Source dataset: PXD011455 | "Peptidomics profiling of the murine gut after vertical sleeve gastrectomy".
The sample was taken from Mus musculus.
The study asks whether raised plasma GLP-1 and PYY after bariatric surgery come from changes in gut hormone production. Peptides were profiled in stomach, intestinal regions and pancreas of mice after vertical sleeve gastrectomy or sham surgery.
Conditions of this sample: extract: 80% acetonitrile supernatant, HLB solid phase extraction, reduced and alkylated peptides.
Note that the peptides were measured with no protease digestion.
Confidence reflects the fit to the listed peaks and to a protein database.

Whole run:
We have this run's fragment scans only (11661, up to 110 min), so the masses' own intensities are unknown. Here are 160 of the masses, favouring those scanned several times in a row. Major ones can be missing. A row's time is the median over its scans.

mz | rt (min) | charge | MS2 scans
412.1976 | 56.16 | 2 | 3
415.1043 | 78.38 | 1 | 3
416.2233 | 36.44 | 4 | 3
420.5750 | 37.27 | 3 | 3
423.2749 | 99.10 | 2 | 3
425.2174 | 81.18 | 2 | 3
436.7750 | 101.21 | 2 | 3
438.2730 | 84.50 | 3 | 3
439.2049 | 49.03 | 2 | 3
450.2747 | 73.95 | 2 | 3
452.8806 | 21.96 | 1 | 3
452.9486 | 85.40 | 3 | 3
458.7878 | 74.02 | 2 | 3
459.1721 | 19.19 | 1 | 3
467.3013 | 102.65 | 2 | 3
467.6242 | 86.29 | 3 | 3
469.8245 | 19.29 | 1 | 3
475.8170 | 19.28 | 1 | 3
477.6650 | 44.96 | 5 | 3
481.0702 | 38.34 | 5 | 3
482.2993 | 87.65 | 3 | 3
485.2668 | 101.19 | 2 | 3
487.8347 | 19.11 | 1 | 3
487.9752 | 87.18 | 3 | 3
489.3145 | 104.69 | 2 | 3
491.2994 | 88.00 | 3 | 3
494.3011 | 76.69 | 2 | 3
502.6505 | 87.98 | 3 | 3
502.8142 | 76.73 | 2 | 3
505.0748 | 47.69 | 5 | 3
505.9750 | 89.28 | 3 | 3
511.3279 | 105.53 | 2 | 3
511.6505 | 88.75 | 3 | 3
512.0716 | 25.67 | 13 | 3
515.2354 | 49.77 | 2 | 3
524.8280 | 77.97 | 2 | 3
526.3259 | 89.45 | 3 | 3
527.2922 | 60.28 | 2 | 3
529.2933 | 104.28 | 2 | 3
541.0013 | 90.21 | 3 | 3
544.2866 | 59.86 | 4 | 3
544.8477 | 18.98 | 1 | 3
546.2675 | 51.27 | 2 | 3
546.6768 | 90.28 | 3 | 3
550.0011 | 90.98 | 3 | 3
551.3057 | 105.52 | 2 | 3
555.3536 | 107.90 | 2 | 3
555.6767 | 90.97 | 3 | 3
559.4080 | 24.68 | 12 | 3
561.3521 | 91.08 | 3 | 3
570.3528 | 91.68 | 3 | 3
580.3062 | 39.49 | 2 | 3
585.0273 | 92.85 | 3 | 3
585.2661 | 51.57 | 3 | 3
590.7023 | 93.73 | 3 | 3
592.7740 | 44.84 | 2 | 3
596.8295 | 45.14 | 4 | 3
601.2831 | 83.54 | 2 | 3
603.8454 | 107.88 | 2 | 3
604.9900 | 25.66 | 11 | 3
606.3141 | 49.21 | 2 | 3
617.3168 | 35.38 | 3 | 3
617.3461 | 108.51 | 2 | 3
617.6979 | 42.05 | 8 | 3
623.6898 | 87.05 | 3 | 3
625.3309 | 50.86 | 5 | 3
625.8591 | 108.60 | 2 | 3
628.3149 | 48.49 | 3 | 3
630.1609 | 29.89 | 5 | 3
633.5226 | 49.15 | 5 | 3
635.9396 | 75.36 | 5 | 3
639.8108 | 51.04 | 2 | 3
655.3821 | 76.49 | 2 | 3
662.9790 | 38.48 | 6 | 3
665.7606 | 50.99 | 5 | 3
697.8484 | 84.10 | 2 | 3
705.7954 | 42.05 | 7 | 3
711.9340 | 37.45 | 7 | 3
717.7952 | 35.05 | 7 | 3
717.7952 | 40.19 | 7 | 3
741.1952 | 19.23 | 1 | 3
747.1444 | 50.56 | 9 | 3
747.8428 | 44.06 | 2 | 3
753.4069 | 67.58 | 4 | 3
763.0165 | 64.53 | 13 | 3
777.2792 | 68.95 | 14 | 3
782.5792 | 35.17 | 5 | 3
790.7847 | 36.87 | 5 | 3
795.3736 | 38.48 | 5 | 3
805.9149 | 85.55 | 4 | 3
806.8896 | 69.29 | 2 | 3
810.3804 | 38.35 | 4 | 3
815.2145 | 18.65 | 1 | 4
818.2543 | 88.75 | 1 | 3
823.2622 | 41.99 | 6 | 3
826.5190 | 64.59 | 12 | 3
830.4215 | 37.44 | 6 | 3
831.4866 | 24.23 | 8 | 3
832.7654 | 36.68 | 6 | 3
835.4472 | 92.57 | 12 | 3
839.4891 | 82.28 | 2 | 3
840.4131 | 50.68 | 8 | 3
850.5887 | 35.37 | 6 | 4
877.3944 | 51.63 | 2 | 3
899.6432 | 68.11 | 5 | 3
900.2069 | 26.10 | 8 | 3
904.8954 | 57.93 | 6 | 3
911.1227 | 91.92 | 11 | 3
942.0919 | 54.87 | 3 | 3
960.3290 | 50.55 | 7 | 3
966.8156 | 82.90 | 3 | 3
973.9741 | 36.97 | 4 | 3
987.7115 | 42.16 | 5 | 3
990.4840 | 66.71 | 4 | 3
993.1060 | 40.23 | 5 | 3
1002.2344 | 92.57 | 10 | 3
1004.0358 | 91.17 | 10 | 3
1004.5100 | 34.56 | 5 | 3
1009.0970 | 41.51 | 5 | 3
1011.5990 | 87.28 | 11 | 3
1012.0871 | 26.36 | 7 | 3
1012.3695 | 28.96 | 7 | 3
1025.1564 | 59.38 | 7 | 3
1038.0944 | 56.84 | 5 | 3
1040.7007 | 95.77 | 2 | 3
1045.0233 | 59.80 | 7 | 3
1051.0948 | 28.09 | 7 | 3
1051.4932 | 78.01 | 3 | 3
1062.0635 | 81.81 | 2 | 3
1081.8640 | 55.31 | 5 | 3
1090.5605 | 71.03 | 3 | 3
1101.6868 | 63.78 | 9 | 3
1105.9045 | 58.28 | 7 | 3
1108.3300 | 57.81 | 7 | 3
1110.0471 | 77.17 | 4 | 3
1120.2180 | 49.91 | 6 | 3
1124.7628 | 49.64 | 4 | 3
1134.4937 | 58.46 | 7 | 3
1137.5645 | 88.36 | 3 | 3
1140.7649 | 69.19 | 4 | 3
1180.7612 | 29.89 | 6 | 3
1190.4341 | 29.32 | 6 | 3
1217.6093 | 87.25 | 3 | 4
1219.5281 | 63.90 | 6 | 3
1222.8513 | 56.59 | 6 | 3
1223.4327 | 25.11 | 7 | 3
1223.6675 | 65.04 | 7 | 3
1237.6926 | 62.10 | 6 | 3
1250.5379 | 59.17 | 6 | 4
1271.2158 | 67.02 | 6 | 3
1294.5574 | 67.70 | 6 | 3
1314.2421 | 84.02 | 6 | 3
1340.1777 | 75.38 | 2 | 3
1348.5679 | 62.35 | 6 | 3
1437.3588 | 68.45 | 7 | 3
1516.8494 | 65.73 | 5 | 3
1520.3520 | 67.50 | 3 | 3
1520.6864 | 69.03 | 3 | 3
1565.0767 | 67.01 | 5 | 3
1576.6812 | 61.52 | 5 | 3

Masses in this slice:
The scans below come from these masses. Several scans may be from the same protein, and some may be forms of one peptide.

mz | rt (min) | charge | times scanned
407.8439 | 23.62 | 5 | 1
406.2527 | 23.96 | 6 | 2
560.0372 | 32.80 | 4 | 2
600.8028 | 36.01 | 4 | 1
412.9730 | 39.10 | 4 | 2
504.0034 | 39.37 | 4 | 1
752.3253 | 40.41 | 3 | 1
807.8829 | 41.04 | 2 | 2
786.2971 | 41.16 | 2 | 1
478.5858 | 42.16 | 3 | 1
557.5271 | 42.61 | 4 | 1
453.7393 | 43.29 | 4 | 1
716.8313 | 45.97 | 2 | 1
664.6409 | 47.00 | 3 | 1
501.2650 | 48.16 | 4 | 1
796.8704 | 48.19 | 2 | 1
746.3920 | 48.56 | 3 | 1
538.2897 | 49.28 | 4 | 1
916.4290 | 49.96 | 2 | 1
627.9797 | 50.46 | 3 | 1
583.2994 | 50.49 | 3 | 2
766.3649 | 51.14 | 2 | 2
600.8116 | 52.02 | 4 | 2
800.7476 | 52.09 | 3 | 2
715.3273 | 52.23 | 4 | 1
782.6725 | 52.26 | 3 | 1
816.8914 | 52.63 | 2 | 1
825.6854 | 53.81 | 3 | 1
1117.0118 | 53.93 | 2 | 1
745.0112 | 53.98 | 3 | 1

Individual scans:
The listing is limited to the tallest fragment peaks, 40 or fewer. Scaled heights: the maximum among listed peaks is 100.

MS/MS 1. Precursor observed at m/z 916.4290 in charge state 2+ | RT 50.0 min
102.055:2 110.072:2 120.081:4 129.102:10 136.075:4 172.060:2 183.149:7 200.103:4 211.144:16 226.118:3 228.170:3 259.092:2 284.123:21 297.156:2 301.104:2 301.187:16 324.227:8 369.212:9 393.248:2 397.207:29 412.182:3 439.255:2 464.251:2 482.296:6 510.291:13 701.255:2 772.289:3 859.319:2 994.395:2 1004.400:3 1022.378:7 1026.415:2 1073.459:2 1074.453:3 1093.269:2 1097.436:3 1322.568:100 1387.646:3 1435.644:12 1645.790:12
Proposed sequence: DAPLLPQADC[Carbamidomethyl]EASYPGK (very strong)
Source protein: Trypsin-4 (Try4, Q9R0T7) (or a close relative)
Assigned peaks:
301.187 → y3
464.251 → y4
1026.415 → y9
1322.568 → y12
1435.644 → y13
1645.790 → y15
284.123 → b3
397.207 → b4
510.291 → b5
129.102 → y1-H2O
369.212 → a4
482.296 → a5
183.149 → internal-PL-CO
200.103 → internal-QA
211.144 → internal-PL
226.118 → internal-PQ
297.156 → internal-PQA
324.227 → internal-PLL
412.182 → internal-PQAD
701.255 → internal-PQADC[Carbamidomethyl]E
102.055 → Imm-E
136.075 → Imm-Y

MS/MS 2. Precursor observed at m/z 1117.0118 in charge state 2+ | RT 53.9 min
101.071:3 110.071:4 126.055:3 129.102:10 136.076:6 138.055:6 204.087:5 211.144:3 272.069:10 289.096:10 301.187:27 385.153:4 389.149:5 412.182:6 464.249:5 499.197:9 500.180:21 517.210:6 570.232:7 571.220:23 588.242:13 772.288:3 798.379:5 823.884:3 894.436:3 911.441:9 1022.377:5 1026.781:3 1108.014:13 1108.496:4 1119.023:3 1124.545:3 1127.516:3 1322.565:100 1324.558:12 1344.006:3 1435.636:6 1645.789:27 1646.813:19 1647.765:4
Compared with scan 1, this peptide measures about 401.17 Da heavier. Shared peaks include scan 1's y3, y4, y12, y13 and y15. Moved by the same mass: that scan's b4 to 798.379 (b7 here).
Proposed sequence: QC[Carbamidomethyl]LDAPLLPQADC[Carbamidomethyl]EASYPGK (strong)
Source protein: Trypsin-4 (Try4, Q9R0T7) (or a close relative)
Assigned peaks:
301.187 → y3
464.249 → y4
1322.565 → y12
1435.636 → y13
1645.789 → y15
289.096 → b2
517.210 → b4
588.242 → b5
798.379 → b7
129.102 → y1-H2O
272.069 → b2-NH3
385.153 → b3-NH3
499.197 → b4-H2O
500.180 → b4-NH3
570.232 → b5-H2O
571.220 → b5-NH3
894.436 → b8-NH3
101.071 → a1
1108.014 → prec-H2O++
1108.496 → prec-NH3++
211.144 → internal-PL
389.149 → internal-C[Carbamidomethyl]LD
412.182 → internal-PQAD
136.076 → Imm-Y

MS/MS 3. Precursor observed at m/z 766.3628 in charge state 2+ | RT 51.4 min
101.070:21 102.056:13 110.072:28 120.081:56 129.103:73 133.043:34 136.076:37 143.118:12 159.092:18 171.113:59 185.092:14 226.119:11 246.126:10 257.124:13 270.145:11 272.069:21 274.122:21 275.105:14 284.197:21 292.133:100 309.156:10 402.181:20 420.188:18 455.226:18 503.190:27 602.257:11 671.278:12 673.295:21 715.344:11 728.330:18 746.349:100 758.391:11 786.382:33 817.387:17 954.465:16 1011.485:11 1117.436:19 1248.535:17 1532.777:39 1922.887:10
Proposed sequence: VALPSSC[Carbamidomethyl]APAGTQC[Carbamidomethyl]L (very strong)
Source protein: Trypsin-4 (Try4, Q9R0T7) (or a close relative)
Assigned peaks:
292.133 → y2
420.188 → y3
746.349 → y7
817.387 → y8
1248.535 → y12
171.113 → b2
284.197 → b3
715.344 → b7
786.382 → b8
954.465 → b10
1011.485 → b11
274.122 → y2-H2O
402.181 → y3-H2O
143.118 → a2
758.391 → a8
185.092 → internal-PS
226.119 → internal-PAG
455.226 → internal-PAGTQ
503.190 → internal-PSSC[Carbamidomethyl]A
101.070 → Imm-Q
133.043 → Imm-C(cam)

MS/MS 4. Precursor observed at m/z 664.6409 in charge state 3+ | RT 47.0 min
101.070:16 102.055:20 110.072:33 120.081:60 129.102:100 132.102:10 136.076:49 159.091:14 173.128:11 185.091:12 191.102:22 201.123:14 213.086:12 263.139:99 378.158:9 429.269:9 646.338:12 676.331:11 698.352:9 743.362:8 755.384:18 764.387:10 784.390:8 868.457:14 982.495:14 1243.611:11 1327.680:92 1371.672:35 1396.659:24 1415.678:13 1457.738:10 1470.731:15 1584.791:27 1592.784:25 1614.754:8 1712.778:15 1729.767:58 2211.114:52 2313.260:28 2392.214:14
Proposed sequence: VGNDGKAHFSISNSAEDPF (weak)
Source protein: Alpha-amylase 1 (Amy1, P00687), if the peptide is right
Assigned peaks:
263.139 → y2
743.362 → b15++
1614.754 → b16
1729.767 → b17
1396.659 → b14-H2O
1712.778 → b17-NH3
129.102 → a2
102.055 → Imm-E
110.072 → Imm-H
120.081 → Imm-F

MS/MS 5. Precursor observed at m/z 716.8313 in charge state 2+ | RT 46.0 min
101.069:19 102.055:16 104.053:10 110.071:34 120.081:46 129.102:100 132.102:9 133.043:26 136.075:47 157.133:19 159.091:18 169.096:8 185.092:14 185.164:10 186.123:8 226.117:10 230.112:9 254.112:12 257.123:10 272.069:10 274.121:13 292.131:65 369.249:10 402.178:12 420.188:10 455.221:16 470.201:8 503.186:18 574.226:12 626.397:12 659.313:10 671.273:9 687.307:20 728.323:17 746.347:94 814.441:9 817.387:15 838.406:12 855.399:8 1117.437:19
Against scan 3, the neutral mass is about 99.06 Da lighter. Recurring here: that scan's y2, y3, y7 and y8. Shifted by that mass: scan 3's b8 to 687.307 (b7 here), b10 to 855.399 (b9 here).
Proposed sequence: ALPSSC[Carbamidomethyl]APAGTQC[Carbamidomethyl]L (strong)
Source protein: Trypsin-4 (Try4, Q9R0T7) (or a close relative)
Assigned peaks:
132.102 → y1
292.131 → y2
420.188 → y3
746.347 → y7
817.387 → y8
687.307 → b7
855.399 → b9
274.121 → y2-H2O
402.178 → y3-H2O
157.133 → a2
659.313 → a7
226.117 → internal-PAG
230.112 → internal-AGT
455.221 → internal-PAGTQ
503.186 → internal-PSSC[Carbamidomethyl]A
133.043 → Imm-C(cam)

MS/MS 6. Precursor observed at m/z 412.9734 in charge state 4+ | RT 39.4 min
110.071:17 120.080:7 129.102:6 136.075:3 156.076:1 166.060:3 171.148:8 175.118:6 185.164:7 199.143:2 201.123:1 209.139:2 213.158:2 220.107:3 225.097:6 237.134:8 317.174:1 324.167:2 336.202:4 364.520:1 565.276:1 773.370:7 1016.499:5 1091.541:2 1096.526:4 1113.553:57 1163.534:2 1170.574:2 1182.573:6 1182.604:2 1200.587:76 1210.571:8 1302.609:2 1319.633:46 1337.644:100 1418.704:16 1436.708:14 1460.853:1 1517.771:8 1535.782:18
Proposed sequence: IVVHSPSRPWWER (very strong)
Source protein: Alpha-amylase 1 (Amy1, P00687)
Assigned peaks:
175.118 → y1
773.370 → y5
1016.499 → y7
1113.553 → y8
1200.587 → y9
1337.644 → y10
1436.708 → y11
1535.782 → y12
213.158 → b2
1096.526 → y8-NH3
1182.573 → y9-H2O
1319.633 → y10-H2O
1418.704 → y11-H2O
1517.771 → y12-H2O
185.164 → a2
171.148 → internal-VV-CO
199.143 → internal-VV
209.139 → internal-VH-CO
225.097 → internal-HS
237.134 → internal-VH
324.167 → internal-VHS
336.202 → internal-VVH
110.071 → Imm-H

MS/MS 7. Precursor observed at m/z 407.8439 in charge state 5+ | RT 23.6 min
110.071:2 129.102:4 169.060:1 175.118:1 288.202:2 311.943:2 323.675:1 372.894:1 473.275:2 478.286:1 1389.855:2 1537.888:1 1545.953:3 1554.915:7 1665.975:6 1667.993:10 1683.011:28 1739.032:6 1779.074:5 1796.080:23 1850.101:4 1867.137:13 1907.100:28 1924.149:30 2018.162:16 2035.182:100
Proposed sequence: [Gln->pyro-Glu]-QGALHRVPLRRHQSLRK (strong)
Source protein: Cathepsin E (Ctse, P70269)
Assigned peaks:
1389.855 → y11
1545.953 → y12
1683.011 → y13
1796.080 → y14
1867.137 → y15
1924.149 → y16
169.060 → b2
323.675 → b6++
129.102 → y1-H2O
1665.975 → y13-NH3
1779.074 → y14-NH3
1850.101 → y15-NH3
1907.100 → y16-NH3
2035.182 → prec
478.286 → internal-ALHR
110.071 → Imm-H

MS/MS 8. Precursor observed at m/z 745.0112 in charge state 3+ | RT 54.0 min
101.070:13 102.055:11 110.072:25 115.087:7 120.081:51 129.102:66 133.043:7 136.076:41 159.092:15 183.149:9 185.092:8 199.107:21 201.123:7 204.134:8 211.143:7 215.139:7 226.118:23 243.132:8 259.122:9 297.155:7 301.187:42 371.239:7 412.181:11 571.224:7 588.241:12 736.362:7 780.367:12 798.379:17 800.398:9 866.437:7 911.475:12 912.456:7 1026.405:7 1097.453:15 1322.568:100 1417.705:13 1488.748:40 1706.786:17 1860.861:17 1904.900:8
The same neutral mass as scan 2, at another charge and at about the same time. Recurring here: scan 2's b5, b7, y3 and y12.
Proposed sequence: QC[Carbamidomethyl]LDAPLLPQADC[Carbamidomethyl]EASYPGK (strong)
Source protein: Trypsin-4 (Try4, Q9R0T7) (or a close relative)
Assigned peaks:
204.134 → y2
301.187 → y3
1097.453 → y10
1322.568 → y12
588.241 → b5
798.379 → b7
129.102 → y1-H2O
780.367 → b7-H2O
101.070 → a1
183.149 → internal-PL-CO
211.143 → internal-PL
226.118 → internal-PQ
297.155 → internal-PQA
412.181 → internal-PQAD
102.055 → Imm-E
133.043 → Imm-C(cam)
136.076 → Imm-Y

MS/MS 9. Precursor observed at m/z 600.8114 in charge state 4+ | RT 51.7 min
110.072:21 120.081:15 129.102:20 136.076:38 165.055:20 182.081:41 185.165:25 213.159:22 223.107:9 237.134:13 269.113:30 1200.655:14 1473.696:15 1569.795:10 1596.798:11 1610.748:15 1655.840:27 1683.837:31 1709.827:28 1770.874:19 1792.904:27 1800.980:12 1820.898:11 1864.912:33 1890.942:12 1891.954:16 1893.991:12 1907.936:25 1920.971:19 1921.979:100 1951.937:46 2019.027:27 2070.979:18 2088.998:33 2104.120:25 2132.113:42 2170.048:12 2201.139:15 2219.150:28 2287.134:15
Relative to scan 6, this peptide measures about 751.35 Da heavier. Recurring here: scan 6's b2. Shifted by that mass: scan 6's y8 to 1864.912 (y14 here), y9 to 1951.937 (y15 here), y10 to 2088.998 (y16 here), y12 to 2287.134 (y18 here).
Proposed sequence: IVVHSPSRPWWERYQPISY (very strong)
Source protein: Alpha-amylase 1 (Amy1, P00687)
Assigned peaks:
182.081 → y1
269.113 → y2
1864.912 → y14
1951.937 → y15
2088.998 → y16
2287.134 → y18
213.159 → b2
1921.979 → b15
2019.027 → b16
2132.113 → b17
2219.150 → b18
2070.979 → y16-H2O
2170.048 → y17-H2O
2201.139 → b18-H2O
185.165 → a2
1893.991 → a15
2104.120 → a17
237.134 → internal-VH
110.072 → Imm-H
136.076 → Imm-Y

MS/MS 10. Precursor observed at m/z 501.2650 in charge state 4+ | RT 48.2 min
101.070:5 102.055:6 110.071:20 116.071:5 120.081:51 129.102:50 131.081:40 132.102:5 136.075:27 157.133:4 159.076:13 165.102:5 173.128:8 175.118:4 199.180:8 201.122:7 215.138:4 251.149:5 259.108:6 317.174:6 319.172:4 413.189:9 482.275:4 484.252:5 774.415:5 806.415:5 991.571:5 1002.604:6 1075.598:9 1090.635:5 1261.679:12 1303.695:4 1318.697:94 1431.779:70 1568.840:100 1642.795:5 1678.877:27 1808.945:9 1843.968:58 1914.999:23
Proposed sequence: SAFQHLGWIRPGLGYGSR (very strong)
Source protein: Glutathione S-transferase 3, mitochondrial (Mgst3, Q9CPU4)
Assigned peaks:
175.118 → y1
319.172 → y3
806.415 → y8
1075.598 → y10
1261.679 → y11
1318.697 → y12
1431.779 → y13
1568.840 → y14
1843.968 → y16
1914.999 → y17
159.076 → b2
1678.877 → y15-H2O
131.081 → a2
251.149 → internal-HL
413.189 → internal-FQH
101.070 → Imm-Q
110.071 → Imm-H
120.081 → Imm-F
136.075 → Imm-Y

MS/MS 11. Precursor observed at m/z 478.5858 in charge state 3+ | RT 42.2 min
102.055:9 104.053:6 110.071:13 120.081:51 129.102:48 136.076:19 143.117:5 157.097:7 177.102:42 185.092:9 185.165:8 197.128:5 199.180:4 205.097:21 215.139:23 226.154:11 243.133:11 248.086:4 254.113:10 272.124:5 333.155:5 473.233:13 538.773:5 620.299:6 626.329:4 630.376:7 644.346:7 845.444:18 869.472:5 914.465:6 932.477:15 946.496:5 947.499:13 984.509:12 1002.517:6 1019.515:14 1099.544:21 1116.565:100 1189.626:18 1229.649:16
Proposed sequence: GFIPSSPKFPKDN (very strong)
Source protein: Proline rich, lacrimal 1 (Prol1, E9PYQ4)
Assigned peaks:
248.086 → y2
473.233 → y4
620.299 → y5
845.444 → y7
932.477 → y8
1019.515 → y9
1116.565 → y10
1229.649 → y11
205.097 → b2
914.465 → y8-H2O
1099.544 → y10-NH3
177.102 → a2
157.097 → internal-PS-CO
185.092 → internal-PS
226.154 → internal-PK
254.113 → internal-PSS-H2O
272.124 → internal-PSS
120.081 → Imm-F

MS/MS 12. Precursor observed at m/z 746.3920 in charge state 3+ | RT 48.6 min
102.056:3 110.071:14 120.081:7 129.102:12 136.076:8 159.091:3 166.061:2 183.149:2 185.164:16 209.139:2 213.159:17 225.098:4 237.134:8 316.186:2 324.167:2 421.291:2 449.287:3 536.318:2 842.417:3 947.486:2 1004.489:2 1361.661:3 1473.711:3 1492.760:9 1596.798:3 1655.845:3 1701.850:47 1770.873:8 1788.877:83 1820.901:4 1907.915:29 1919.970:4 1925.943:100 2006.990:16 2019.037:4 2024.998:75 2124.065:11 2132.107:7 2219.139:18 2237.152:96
Against scan 9, the neutral mass is about 163.06 Da lighter. Shared peaks include scan 9's b2, b16 and b17. Shifted by that mass: scan 9's y14 to 1701.850 (y13 here), y15 to 1788.877 (y14 here), y16 to 1925.943 (y15 here), y18 to 2124.065 (y17 here).
Proposed sequence: IVVHSPSRPWWERYQPIS (very strong)
Source protein: Alpha-amylase 1 (Amy1, P00687)
Assigned peaks:
316.186 → y3
1361.661 → y10
1701.850 → y13
1788.877 → y14
1925.943 → y15
2024.998 → y16
2124.065 → y17
213.159 → b2
449.287 → b4
536.318 → b5
2019.037 → b16
2132.107 → b17
842.417 → y13-H2O++
1770.873 → y14-H2O
1907.915 → y15-H2O
2006.990 → y16-H2O
1004.489 → y16-NH3++
185.164 → a2
421.291 → a4
2237.152 → prec
209.139 → internal-VH-CO
225.098 → internal-HS
237.134 → internal-VH
324.167 → internal-VHS
102.056 → Imm-E
110.071 → Imm-H
136.076 → Imm-Y
159.091 → Imm-W

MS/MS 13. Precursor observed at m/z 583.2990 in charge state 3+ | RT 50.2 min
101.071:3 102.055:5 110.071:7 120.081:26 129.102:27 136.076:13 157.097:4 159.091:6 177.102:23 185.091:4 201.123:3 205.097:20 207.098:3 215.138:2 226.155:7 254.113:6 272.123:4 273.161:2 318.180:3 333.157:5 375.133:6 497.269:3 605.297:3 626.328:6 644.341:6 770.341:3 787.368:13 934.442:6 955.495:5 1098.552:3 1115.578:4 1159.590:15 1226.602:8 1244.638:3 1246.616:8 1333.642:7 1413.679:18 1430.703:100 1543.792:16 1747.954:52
Compared with scan 11, this peptide measures about 314.14 Da heavier. Shared peaks include scan 11's b2. Moved by the same mass: scan 11's y4 to 787.368 (y6 here), y5 to 934.442 (y7 here), y7 to 1159.590 (y9 here), y8 to 1246.616 (y10 here), y9 to 1333.642 (y11 here).
Proposed sequence: GFIPSSPKFPKDNQW (very strong)
Source protein: Proline rich, lacrimal 1 (Prol1, E9PYQ4)
Assigned peaks:
333.157 → y2
787.368 → y6
934.442 → y7
1159.590 → y9
1246.616 → y10
1333.642 → y11
1430.703 → y12
205.097 → b2
318.180 → b3
1543.792 → b14
770.341 → y6-NH3
1413.679 → y12-NH3
177.102 → a2
157.097 → internal-PS-CO
185.091 → internal-PS
226.155 → internal-PK
254.113 → internal-PSS-H2O
272.123 → internal-PSS
497.269 → internal-PSSPK
644.341 → internal-PSSPKF
101.071 → Imm-Q
120.081 → Imm-F
159.091 → Imm-W

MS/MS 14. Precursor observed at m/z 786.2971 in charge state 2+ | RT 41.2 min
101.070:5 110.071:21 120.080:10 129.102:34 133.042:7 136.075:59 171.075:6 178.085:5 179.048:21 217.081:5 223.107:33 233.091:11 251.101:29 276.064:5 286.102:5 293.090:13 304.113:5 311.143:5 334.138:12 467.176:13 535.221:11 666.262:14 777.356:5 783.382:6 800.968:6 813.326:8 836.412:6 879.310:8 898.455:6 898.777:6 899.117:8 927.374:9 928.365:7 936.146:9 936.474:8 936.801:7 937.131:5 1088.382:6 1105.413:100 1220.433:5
Proposed sequence: YSTDPENGHMFNC[Carbamidomethyl] (very strong)
Source protein: Glutathione S-transferase 3, mitochondrial (Mgst3, Q9CPU4)
Assigned peaks:
179.048 → y1
293.090 → y2
1105.413 → y9
1220.433 → y10
251.101 → b2
467.176 → b4
276.064 → y2-NH3
1088.382 → y9-NH3
233.091 → b2-H2O
334.138 → b3-H2O
223.107 → a2
217.081 → internal-TD
286.102 → internal-STD-H2O
304.113 → internal-STD
535.221 → internal-PENGH
666.262 → internal-PENGHM
110.071 → Imm-H
120.080 → Imm-F
133.042 → Imm-C(cam)
136.075 → Imm-Y

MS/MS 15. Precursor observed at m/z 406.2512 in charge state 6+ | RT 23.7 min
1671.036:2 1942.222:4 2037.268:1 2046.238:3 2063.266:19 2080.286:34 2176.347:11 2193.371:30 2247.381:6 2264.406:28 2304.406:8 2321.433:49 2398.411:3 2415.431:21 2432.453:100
Relative to scan 7, the neutral mass is about 397.28 Da heavier. Moved by the same mass: scan 7's y13 to 2080.286 (y16 here), y14 to 2193.371 (y17 here), y15 to 2264.406 (y18 here), y16 to 2321.433 (y19 here).
Proposed sequence: [Gln->pyro-Glu]-QGALHRVPLRRHQSLRKKLR (weak)
Source protein: Cathepsin E (Ctse, P70269), if the peptide is right
Assigned peaks:
2080.286 → y16
2193.371 → y17
2264.406 → y18
2321.433 → y19
1671.036 → y13-NH3
2063.266 → y16-NH3
2176.347 → y17-NH3
2247.381 → y18-NH3
2304.406 → y19-NH3

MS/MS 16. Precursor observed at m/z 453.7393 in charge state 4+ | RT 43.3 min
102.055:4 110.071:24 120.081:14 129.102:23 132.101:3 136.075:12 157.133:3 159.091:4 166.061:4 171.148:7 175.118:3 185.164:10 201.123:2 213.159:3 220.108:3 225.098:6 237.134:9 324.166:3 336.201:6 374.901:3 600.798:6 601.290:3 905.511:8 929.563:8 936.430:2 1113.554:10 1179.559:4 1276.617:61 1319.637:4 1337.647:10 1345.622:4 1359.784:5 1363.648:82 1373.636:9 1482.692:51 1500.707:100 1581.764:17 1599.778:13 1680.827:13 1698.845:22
Against scan 6, the neutral mass is about 163.06 Da heavier. Shared peaks include scan 6's b2. Moved by the same mass: that scan's y5 to 936.430 (y6 here), y7 to 1179.559 (y8 here), y8 to 1276.617 (y9 here), y9 to 1363.648 (y10 here), y10 to 1500.707 (y11 here).
Proposed sequence: IVVHSPSRPWWERY (very strong)
Source protein: Alpha-amylase 1 (Amy1, P00687)
Assigned peaks:
936.430 → y6
1179.559 → y8
1276.617 → y9
1363.648 → y10
1500.707 → y11
1599.778 → y12
1698.845 → y13
213.159 → b2
1482.692 → y11-H2O
1581.764 → y12-H2O
1680.827 → y13-H2O
185.164 → a2
225.098 → internal-HS
237.134 → internal-VH
324.166 → internal-VHS
336.201 → internal-VVH
102.055 → Imm-E
110.071 → Imm-H
136.075 → Imm-Y
159.091 → Imm-W

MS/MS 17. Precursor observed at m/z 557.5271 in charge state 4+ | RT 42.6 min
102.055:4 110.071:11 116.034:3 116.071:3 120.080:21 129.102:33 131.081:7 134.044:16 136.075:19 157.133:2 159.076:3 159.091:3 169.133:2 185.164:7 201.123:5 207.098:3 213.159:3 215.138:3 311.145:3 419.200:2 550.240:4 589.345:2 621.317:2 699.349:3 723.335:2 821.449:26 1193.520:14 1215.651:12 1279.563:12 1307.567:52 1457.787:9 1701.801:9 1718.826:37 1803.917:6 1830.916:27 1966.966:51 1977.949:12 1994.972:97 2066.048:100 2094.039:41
Proposed sequence: FRDMVNRC[Carbamidomethyl]NNVGVRIYVD (strong)
Source protein: Alpha-amylase 1 (Amy1, P00687)
Assigned peaks:
134.044 → y1
821.449 → y7
419.200 → b3
550.240 → b4
1193.520 → b9
1307.567 → b10
1718.826 → b14
1994.972 → b16
2094.039 → b17
116.034 → y1-H2O
1701.801 → b14-NH3
1977.949 → b16-NH3
1966.966 → a16
2066.048 → a17
120.080 → Imm-F
136.075 → Imm-Y

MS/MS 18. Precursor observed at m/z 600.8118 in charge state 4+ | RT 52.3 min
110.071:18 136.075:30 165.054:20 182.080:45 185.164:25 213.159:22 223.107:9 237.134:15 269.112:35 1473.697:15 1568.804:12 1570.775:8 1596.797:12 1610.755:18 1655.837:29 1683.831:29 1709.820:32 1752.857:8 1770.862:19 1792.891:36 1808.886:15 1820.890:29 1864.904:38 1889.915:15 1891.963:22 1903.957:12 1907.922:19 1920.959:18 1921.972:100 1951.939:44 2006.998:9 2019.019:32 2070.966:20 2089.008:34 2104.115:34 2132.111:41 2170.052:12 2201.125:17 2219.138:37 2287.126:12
Same precursor as scan 9. The peaks in common include scan 9's b17, b18, y1, y2, y14, y15, y16 and y18.
Proposed sequence: IVVHSPSRPWWERYQPISY (very strong)
Source protein: Alpha-amylase 1 (Amy1, P00687)
Assigned peaks:
182.080 → y1
269.112 → y2
1864.904 → y14
1951.939 → y15
2089.008 → y16
2287.126 → y18
213.159 → b2
1921.972 → b15
2019.019 → b16
2132.111 → b17
2219.138 → b18
2070.966 → y16-H2O
2170.052 → y17-H2O
1903.957 → b15-H2O
2201.125 → b18-H2O
185.164 → a2
2104.115 → a17
237.134 → internal-VH
110.071 → Imm-H
136.075 → Imm-Y

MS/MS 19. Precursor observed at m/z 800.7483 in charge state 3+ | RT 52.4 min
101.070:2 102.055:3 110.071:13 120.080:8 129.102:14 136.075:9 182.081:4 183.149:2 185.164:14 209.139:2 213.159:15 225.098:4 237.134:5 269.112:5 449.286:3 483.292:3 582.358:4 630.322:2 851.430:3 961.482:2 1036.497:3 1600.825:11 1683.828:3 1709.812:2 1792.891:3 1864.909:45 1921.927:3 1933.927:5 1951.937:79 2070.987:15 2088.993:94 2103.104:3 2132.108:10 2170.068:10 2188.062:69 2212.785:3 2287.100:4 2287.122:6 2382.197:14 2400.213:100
The same neutral mass as scan 18, in a different charge state and at about the same time. Recurring here: that scan's b2, b17, y1, y2, y14, y15, y16 and y18.
Proposed sequence: IVVHSPSRPWWERYQPISY (strong)
Source protein: Alpha-amylase 1 (Amy1, P00687)
Assigned peaks:
182.081 → y1
269.112 → y2
1864.909 → y14
1951.937 → y15
2088.993 → y16
2188.062 → y17
2287.122 → y18
213.159 → b2
449.286 → b4
961.482 → b15++
2132.108 → b17
1933.927 → y15-H2O
2070.987 → y16-H2O
1036.497 → y16-NH3++
2170.068 → y17-H2O
185.164 → a2
2400.213 → prec
209.139 → internal-VH-CO
225.098 → internal-HS
237.134 → internal-VH
101.070 → Imm-Q
102.055 → Imm-E
110.071 → Imm-H
136.075 → Imm-Y

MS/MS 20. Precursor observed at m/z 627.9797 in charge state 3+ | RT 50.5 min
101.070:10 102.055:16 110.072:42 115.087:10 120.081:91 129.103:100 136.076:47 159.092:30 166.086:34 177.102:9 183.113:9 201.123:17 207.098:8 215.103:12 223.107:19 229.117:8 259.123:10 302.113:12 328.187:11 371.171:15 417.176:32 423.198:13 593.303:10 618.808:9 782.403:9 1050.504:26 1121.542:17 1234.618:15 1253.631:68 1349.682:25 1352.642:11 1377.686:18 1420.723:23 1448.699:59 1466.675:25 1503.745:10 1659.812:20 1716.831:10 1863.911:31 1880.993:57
Proposed sequence: VDIAKEC[Carbamidomethyl]ERYLAPNGF (strong)
Source protein: Alpha-amylase 1 (Amy1, P00687)
Assigned peaks:
166.086 → y1
223.107 → y2
215.103 → b2
328.187 → b3
1377.686 → b11
1659.812 → b14
1716.831 → b15
417.176 → y4-NH3
1466.675 → y12-NH3
1349.682 → a11
102.055 → Imm-E
120.081 → Imm-F
136.076 → Imm-Y

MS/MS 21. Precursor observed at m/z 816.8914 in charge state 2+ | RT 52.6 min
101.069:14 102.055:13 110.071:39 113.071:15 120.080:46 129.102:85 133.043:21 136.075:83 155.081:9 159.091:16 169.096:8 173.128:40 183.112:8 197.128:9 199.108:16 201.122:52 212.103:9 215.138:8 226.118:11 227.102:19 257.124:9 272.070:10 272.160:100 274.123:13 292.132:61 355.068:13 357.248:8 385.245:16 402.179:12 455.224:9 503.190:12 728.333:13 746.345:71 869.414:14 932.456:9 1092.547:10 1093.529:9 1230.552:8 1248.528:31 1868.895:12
Against scan 3, the neutral mass is about 101.06 Da heavier. Recurring here: scan 3's y2, y7 and y12. Moved by the same mass: scan 3's b3 to 385.245 (b4 here).
Proposed sequence: TVALPSSC[Carbamidomethyl]APAGTQC[Carbamidomethyl]L (strong)
Source protein: Trypsin-4 (Try4, Q9R0T7) (or a close relative)
Assigned peaks:
292.132 → y2
746.345 → y7
1248.528 → y12
201.122 → b2
272.160 → b3
385.245 → b4
274.123 → y2-H2O
402.179 → y3-H2O
728.333 → y7-H2O
183.112 → b2-H2O
869.414 → b9-H2O
173.128 → a2
357.248 → a4
169.096 → internal-AP
226.118 → internal-PAG
455.224 → internal-PAGTQ
503.190 → internal-PSSC[Carbamidomethyl]A
101.069 → Imm-Q
133.043 → Imm-C(cam)

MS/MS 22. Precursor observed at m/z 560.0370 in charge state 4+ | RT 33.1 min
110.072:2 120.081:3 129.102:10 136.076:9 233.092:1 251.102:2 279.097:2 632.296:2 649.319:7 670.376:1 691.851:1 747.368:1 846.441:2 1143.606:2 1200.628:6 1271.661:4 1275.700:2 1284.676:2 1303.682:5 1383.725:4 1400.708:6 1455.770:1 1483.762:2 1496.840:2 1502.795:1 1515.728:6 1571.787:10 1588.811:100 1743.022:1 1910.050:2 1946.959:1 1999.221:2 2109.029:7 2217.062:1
Proposed sequence: KYLEDPRYPRYPRPHYS (weak)
Source protein: Proline rich, lacrimal 1 (Prol1, E9PYQ4), if the peptide is right
Assigned peaks:
1588.811 → y12
2109.029 → y16
649.319 → b5
251.102 → y2-H2O
1571.787 → y12-NH3
632.296 → b5-NH3
670.376 → internal-PRYPR
110.072 → Imm-H
136.076 → Imm-Y

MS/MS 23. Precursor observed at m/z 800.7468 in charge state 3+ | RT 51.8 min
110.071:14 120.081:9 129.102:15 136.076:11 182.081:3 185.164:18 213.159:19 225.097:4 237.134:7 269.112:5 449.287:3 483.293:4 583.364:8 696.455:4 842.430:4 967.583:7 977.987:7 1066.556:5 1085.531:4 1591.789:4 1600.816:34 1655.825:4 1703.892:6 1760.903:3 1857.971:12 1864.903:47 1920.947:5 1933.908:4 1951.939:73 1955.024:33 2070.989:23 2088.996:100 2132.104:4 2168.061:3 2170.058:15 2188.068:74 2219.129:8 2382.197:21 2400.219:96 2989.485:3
Same neutral mass as scan 18, in a different charge state and at about the same time. Recurring here: scan 18's b2, b17, b18, y1, y2, y14, y15 and y16.
Proposed sequence: IVVHSPSRPWWERYQPISY (strong)
Source protein: Alpha-amylase 1 (Amy1, P00687)
Assigned peaks:
182.081 → y1
269.112 → y2
1864.903 → y14
1951.939 → y15
2088.996 → y16
2188.068 → y17
213.159 → b2
449.287 → b4
2132.104 → b17
1066.556 → b17++
2219.129 → b18
1933.908 → y15-H2O
2070.989 → y16-H2O
2170.058 → y17-H2O
1085.531 → y17-H2O++
185.164 → a2
2400.219 → prec
225.097 → internal-HS
237.134 → internal-VH
110.071 → Imm-H
136.076 → Imm-Y

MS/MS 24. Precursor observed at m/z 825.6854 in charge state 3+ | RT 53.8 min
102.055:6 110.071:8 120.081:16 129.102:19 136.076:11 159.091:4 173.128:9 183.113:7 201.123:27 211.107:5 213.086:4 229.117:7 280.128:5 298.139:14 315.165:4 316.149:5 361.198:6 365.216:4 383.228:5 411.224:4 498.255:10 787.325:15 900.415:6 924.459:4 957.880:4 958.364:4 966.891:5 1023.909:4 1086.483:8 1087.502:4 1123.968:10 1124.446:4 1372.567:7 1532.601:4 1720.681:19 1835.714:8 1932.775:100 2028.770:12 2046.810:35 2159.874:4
Proposed sequence: EVSINPDSTC[Carbamidomethyl]GNDWIC[Carbamidomethyl]EHRW (very strong)
Source protein: Alpha-amylase 1 (Amy1, P00687)
Assigned peaks:
361.198 → y2
498.255 → y3
787.325 → y5
900.415 → y6
1086.483 → y7
1372.567 → y10
1532.601 → y11
1720.681 → y13
1835.714 → y14
1932.775 → y15
966.891 → y15++
2046.810 → y16
1023.909 → y16++
2159.874 → y17
1123.968 → y18++
229.117 → b2
316.149 → b3
957.880 → y15-H2O++
958.364 → y15-NH3++
2028.770 → y16-H2O
211.107 → b2-H2O
298.139 → b3-H2O
411.224 → b4-H2O
102.055 → a1
201.123 → a2
213.086 → internal-PD
315.165 → internal-SIN
110.071 → Imm-H
159.091 → Imm-W

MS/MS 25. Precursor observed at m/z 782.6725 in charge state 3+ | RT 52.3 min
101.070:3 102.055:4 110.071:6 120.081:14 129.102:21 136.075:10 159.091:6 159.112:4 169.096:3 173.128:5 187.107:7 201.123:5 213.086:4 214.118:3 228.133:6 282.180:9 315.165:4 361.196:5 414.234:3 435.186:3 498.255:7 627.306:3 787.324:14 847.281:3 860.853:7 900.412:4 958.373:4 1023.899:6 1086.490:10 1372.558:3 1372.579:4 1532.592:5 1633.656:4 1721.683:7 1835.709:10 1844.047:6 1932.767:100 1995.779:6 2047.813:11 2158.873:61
Relative to scan 24, the neutral mass is about 129.04 Da lighter. Recurring here: that scan's y5, y6, y7, y10, y11, y14, y15 and y16++. Shifted by that mass: scan 24's b3 to 187.107 (b2 here).
Proposed sequence: VSINPDSTC[Carbamidomethyl]GNDWIC[Carbamidomethyl]EHRW (very strong)
Source protein: Alpha-amylase 1 (Amy1, P00687)
Assigned peaks:
361.196 → y2
498.255 → y3
627.306 → y4
787.324 → y5
900.412 → y6
1086.490 → y7
1372.579 → y10
1532.592 → y11
1633.656 → y12
860.853 → y13++
1835.709 → y14
1932.767 → y15
1023.899 → y16++
187.107 → b2
414.234 → b4
958.373 → y15-NH3++
169.096 → b2-H2O
282.180 → b3-H2O
159.112 → a2
173.128 → internal-SI-CO
201.123 → internal-SI
213.086 → internal-PD
228.133 → internal-IN
315.165 → internal-SIN
102.055 → Imm-E
110.071 → Imm-H
159.091 → Imm-W

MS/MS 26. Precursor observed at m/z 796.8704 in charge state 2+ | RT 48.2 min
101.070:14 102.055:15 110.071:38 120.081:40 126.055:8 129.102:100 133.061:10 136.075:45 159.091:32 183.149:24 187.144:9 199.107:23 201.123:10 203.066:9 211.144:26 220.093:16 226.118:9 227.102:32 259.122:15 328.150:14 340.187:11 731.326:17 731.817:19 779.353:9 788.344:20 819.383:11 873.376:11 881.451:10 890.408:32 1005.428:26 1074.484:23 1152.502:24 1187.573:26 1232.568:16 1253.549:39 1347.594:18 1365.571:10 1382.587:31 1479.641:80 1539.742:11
Proposed sequence: LPETFDAREQWSN (very strong)
Source protein: Cathepsin B (Ctsb, P10605)
Assigned peaks:
133.061 → y1
220.093 → y2
819.383 → y6
890.408 → y7
1005.428 → y8
1152.502 → y9
1253.549 → y10
1382.587 → y11
1479.641 → y12
211.144 → b2
340.187 → b3
1187.573 → b10
203.066 → y2-NH3
873.376 → y7-NH3
1365.571 → y11-NH3
731.326 → y12-H2O++
731.817 → y12-NH3++
183.149 → a2
788.344 → prec-NH3++
199.107 → internal-PE-CO
227.102 → internal-PE
328.150 → internal-PET
101.070 → Imm-Q
102.055 → Imm-E
120.081 → Imm-F
159.091 → Imm-W

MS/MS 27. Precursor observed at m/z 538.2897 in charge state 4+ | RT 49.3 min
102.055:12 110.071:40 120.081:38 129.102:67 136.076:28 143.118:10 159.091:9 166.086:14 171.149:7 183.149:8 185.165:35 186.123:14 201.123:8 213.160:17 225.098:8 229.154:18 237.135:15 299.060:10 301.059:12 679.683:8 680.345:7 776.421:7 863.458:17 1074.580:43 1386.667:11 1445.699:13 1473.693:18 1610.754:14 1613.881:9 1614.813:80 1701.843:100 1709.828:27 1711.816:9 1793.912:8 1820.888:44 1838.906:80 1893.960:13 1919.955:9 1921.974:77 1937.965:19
Against scan 12, this peptide measures about 87.02 Da lighter. The peaks in common include that scan's b2. Shifted by that mass: that scan's y3 to 229.154 (y2 here), y13 to 1614.813 (y12 here), y14 to 1701.843 (y13 here), y15 to 1838.906 (y14 here), y16 to 1937.965 (y15 here).
Proposed sequence: IVVHSPSRPWWERYQPI (strong)
Source protein: Alpha-amylase 1 (Amy1, P00687)
Assigned peaks:
229.154 → y2
1614.813 → y12
1701.843 → y13
1838.906 → y14
1937.965 → y15
679.683 → y16+++
213.160 → b2
1793.912 → b14
1921.974 → b15
1820.888 → y14-H2O
1919.955 → y15-H2O
185.165 → a2
225.098 → internal-HS
237.135 → internal-VH
102.055 → Imm-E
110.071 → Imm-H
136.076 → Imm-Y
159.091 → Imm-W

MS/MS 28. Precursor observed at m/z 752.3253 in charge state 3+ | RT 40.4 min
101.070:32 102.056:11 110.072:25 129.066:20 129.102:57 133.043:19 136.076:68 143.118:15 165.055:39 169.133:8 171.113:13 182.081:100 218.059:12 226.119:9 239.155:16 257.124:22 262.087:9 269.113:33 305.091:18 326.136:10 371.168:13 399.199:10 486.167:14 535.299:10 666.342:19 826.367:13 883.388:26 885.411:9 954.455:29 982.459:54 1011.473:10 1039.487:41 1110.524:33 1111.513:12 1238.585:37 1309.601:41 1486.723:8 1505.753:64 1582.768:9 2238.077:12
Proposed sequence: AVINHMC[Carbamidomethyl]GVGAQAGQSSTC[Carbamidomethyl]GSY (very strong)
Source protein: Alpha-amylase 1 (Amy1, P00687)
Assigned peaks:
182.081 → y1
269.113 → y2
326.136 → y3
486.167 → y4
171.113 → b2
535.299 → b5
666.342 → b6
826.367 → b7
883.388 → b8
982.459 → b9
1039.487 → b10
1110.524 → b11
1238.585 → b12
1309.601 → b13
885.411 → b18++
143.118 → a2
129.066 → internal-GA
218.059 → internal-C[Carbamidomethyl]G
257.124 → internal-GAQ
262.087 → internal-TC[Carbamidomethyl]
305.091 → internal-C[Carbamidomethyl]GS
101.070 → Imm-Q
110.072 → Imm-H
133.043 → Imm-C(cam)
136.076 → Imm-Y

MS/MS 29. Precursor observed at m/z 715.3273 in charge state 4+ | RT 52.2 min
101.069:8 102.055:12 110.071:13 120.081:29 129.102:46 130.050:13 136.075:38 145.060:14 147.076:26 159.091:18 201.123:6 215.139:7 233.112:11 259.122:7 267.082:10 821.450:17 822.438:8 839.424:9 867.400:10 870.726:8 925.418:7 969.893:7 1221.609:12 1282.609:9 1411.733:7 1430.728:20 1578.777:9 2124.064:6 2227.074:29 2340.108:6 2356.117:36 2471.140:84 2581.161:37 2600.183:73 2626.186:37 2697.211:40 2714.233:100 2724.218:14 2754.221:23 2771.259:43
Proposed sequence: SGNEDEFRDMVNRC[Carbamidomethyl]NNVGVRIYVD (strong)
Source protein: Alpha-amylase 1 (Amy1, P00687)
Assigned peaks:
233.112 → y2
821.450 → y7
1578.777 → y13
839.424 → y14++
2227.074 → y18
2356.117 → y19
2471.140 → y20
2600.183 → y21
867.400 → y21+++
2714.233 → y22
2771.259 → y23
145.060 → b2
969.893 → b16++
2626.186 → b22
2697.211 → y22-NH3
2754.221 → y23-NH3
102.055 → Imm-E
120.081 → Imm-F
136.075 → Imm-Y

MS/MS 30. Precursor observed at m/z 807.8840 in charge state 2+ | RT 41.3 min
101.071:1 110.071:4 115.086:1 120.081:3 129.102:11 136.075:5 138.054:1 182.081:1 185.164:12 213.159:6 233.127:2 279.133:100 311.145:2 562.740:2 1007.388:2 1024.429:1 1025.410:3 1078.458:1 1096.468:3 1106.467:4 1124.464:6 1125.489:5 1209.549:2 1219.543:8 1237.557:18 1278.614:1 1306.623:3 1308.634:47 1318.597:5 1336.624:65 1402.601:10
Proposed sequence: IVGGYTC[Carbamidomethyl]RENSVPY (strong)
Source protein: Trypsin-4 (Try4, Q9R0T7)
Assigned peaks:
182.081 → y1
279.133 → y2
1125.489 → y9
1402.601 → y12
213.159 → b2
1237.557 → b11
1336.624 → b12
1219.543 → b11-H2O
185.164 → a2
1308.634 → a12
136.075 → Imm-Y

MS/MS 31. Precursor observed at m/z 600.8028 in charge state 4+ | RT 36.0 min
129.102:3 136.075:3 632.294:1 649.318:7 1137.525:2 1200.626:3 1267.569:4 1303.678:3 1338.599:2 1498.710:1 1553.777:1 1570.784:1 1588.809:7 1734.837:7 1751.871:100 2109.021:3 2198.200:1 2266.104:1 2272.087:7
Proposed sequence: KYLEDPRYPRYPRPHYSY (weak)
Source protein: Proline rich, lacrimal 1 (Prol1, E9PYQ4), if the peptide is right
Assigned peaks:
1498.710 → y11
1751.871 → y13
2109.021 → y16
2272.087 → y17
649.318 → b5
1734.837 → y13-NH3
632.294 → b5-NH3
136.075 → Imm-Y

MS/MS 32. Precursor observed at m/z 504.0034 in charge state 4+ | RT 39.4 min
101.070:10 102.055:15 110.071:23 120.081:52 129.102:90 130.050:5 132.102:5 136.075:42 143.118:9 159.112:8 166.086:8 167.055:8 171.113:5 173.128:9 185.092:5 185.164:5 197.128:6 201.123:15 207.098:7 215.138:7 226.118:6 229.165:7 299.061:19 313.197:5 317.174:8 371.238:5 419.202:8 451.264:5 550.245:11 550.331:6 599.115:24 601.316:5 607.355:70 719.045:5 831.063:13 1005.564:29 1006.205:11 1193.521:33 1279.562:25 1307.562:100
Compared with scan 17, this peptide measures about 214.09 Da lighter. The peaks in common include that scan's b3, b4, b9 and b10. Moved by the same mass: scan 17's y7 to 607.355 (y5 here).
Proposed sequence: FRDMVNRC[Carbamidomethyl]NNVGVRIY (strong)
Source protein: Alpha-amylase 1 (Amy1, P00687)
Assigned peaks:
451.264 → y3
550.331 → y4
607.355 → y5
419.202 → b3
550.245 → b4
1193.521 → b9
1307.562 → b10
313.197 → internal-GVR
120.081 → Imm-F
136.075 → Imm-Y

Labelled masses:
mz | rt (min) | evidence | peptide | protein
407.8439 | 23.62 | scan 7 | [Gln->pyro-Glu]-QGALHRVPLRRHQSLRK | Ctse
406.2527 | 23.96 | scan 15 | [Gln->pyro-Glu]-QGALHRVPLRRHQSLRKKLR (uncertain) | Ctse, if the peptide is right
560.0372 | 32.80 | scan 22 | KYLEDPRYPRYPRPHYS (uncertain) | Prol1, if the peptide is right
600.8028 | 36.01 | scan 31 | KYLEDPRYPRYPRPHYSY (uncertain) | Prol1, if the peptide is right
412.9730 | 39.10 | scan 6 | IVVHSPSRPWWER | Amy1
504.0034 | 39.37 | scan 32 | FRDMVNRC[Carbamidomethyl]NNVGVRIY | Amy1
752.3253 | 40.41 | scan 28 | AVINHMC[Carbamidomethyl]GVGAQAGQSSTC[Carbamidomethyl]GSY | Amy1
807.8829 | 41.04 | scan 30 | IVGGYTC[Carbamidomethyl]RENSVPY | Try4
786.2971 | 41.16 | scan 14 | YSTDPENGHMFNC[Carbamidomethyl] | Mgst3
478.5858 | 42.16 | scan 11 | GFIPSSPKFPKDN | Prol1
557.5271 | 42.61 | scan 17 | FRDMVNRC[Carbamidomethyl]NNVGVRIYVD | Amy1
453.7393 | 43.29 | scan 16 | IVVHSPSRPWWERY | Amy1
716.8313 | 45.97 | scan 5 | ALPSSC[Carbamidomethyl]APAGTQC[Carbamidomethyl]L | Try4 (or a close relative)
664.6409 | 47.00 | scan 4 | VGNDGKAHFSISNSAEDPF (uncertain) | Amy1, if the peptide is right
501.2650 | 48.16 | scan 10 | SAFQHLGWIRPGLGYGSR | Mgst3
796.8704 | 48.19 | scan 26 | LPETFDAREQWSN | Ctsb
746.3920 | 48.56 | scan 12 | IVVHSPSRPWWERYQPIS | Amy1
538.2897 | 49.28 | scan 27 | IVVHSPSRPWWERYQPI | Amy1
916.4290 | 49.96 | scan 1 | DAPLLPQADC[Carbamidomethyl]EASYPGK | Try4 (or a close relative)
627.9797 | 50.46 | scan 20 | VDIAKEC[Carbamidomethyl]ERYLAPNGF | Amy1
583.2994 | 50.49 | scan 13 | GFIPSSPKFPKDNQW | Prol1
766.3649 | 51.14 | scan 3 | VALPSSC[Carbamidomethyl]APAGTQC[Carbamidomethyl]L | Try4 (or a close relative)
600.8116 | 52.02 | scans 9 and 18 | IVVHSPSRPWWERYQPISY | Amy1
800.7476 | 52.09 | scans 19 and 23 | IVVHSPSRPWWERYQPISY | Amy1
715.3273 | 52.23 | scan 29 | SGNEDEFRDMVNRC[Carbamidomethyl]NNVGVRIYVD | Amy1
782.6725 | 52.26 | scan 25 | VSINPDSTC[Carbamidomethyl]GNDWIC[Carbamidomethyl]EHRW | Amy1
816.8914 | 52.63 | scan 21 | TVALPSSC[Carbamidomethyl]APAGTQC[Carbamidomethyl]L | Try4 (or a close relative)
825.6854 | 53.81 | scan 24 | EVSINPDSTC[Carbamidomethyl]GNDWIC[Carbamidomethyl]EHRW | Amy1
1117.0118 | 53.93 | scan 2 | QC[Carbamidomethyl]LDAPLLPQADC[Carbamidomethyl]EASYPGK | Try4 (or a close relative)
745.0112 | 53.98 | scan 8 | QC[Carbamidomethyl]LDAPLLPQADC[Carbamidomethyl]EASYPGK | Try4 (or a close relative)

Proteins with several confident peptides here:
- Scans 1, 2, 3, 5, 8, 21 and 30: 6 peptides of Trypsin-4 (Try4, Q9R0T7). These scans cover residues 24-37, 125-140 and 159-178 of its 246 residues. 5 of the peptides could also come from a close relative.
- Scans 6, 9, 12, 16, 17, 18, 19, 20, 23, 24, 25, 27, 28, 29 and 32: 12 peptides of Alpha-amylase 1 (Amy1, P00687). These scans cover residues 37-52, 64-82, 88-133 and 384-403 of its 511 residues. Scan 4 may belong here too.
- Scans 10 and 14: 2 peptides of Glutathione S-transferase 3, mitochondrial (Mgst3, Q9CPU4). These scans cover residues 44-56 and 132-149 of its 153 residues.
- Scans 11 and 13: 2 peptides of Proline rich, lacrimal 1 (Prol1, E9PYQ4). These scans cover residues 53-67 of its 312 residues. Scans 22 and 31 may belong here too.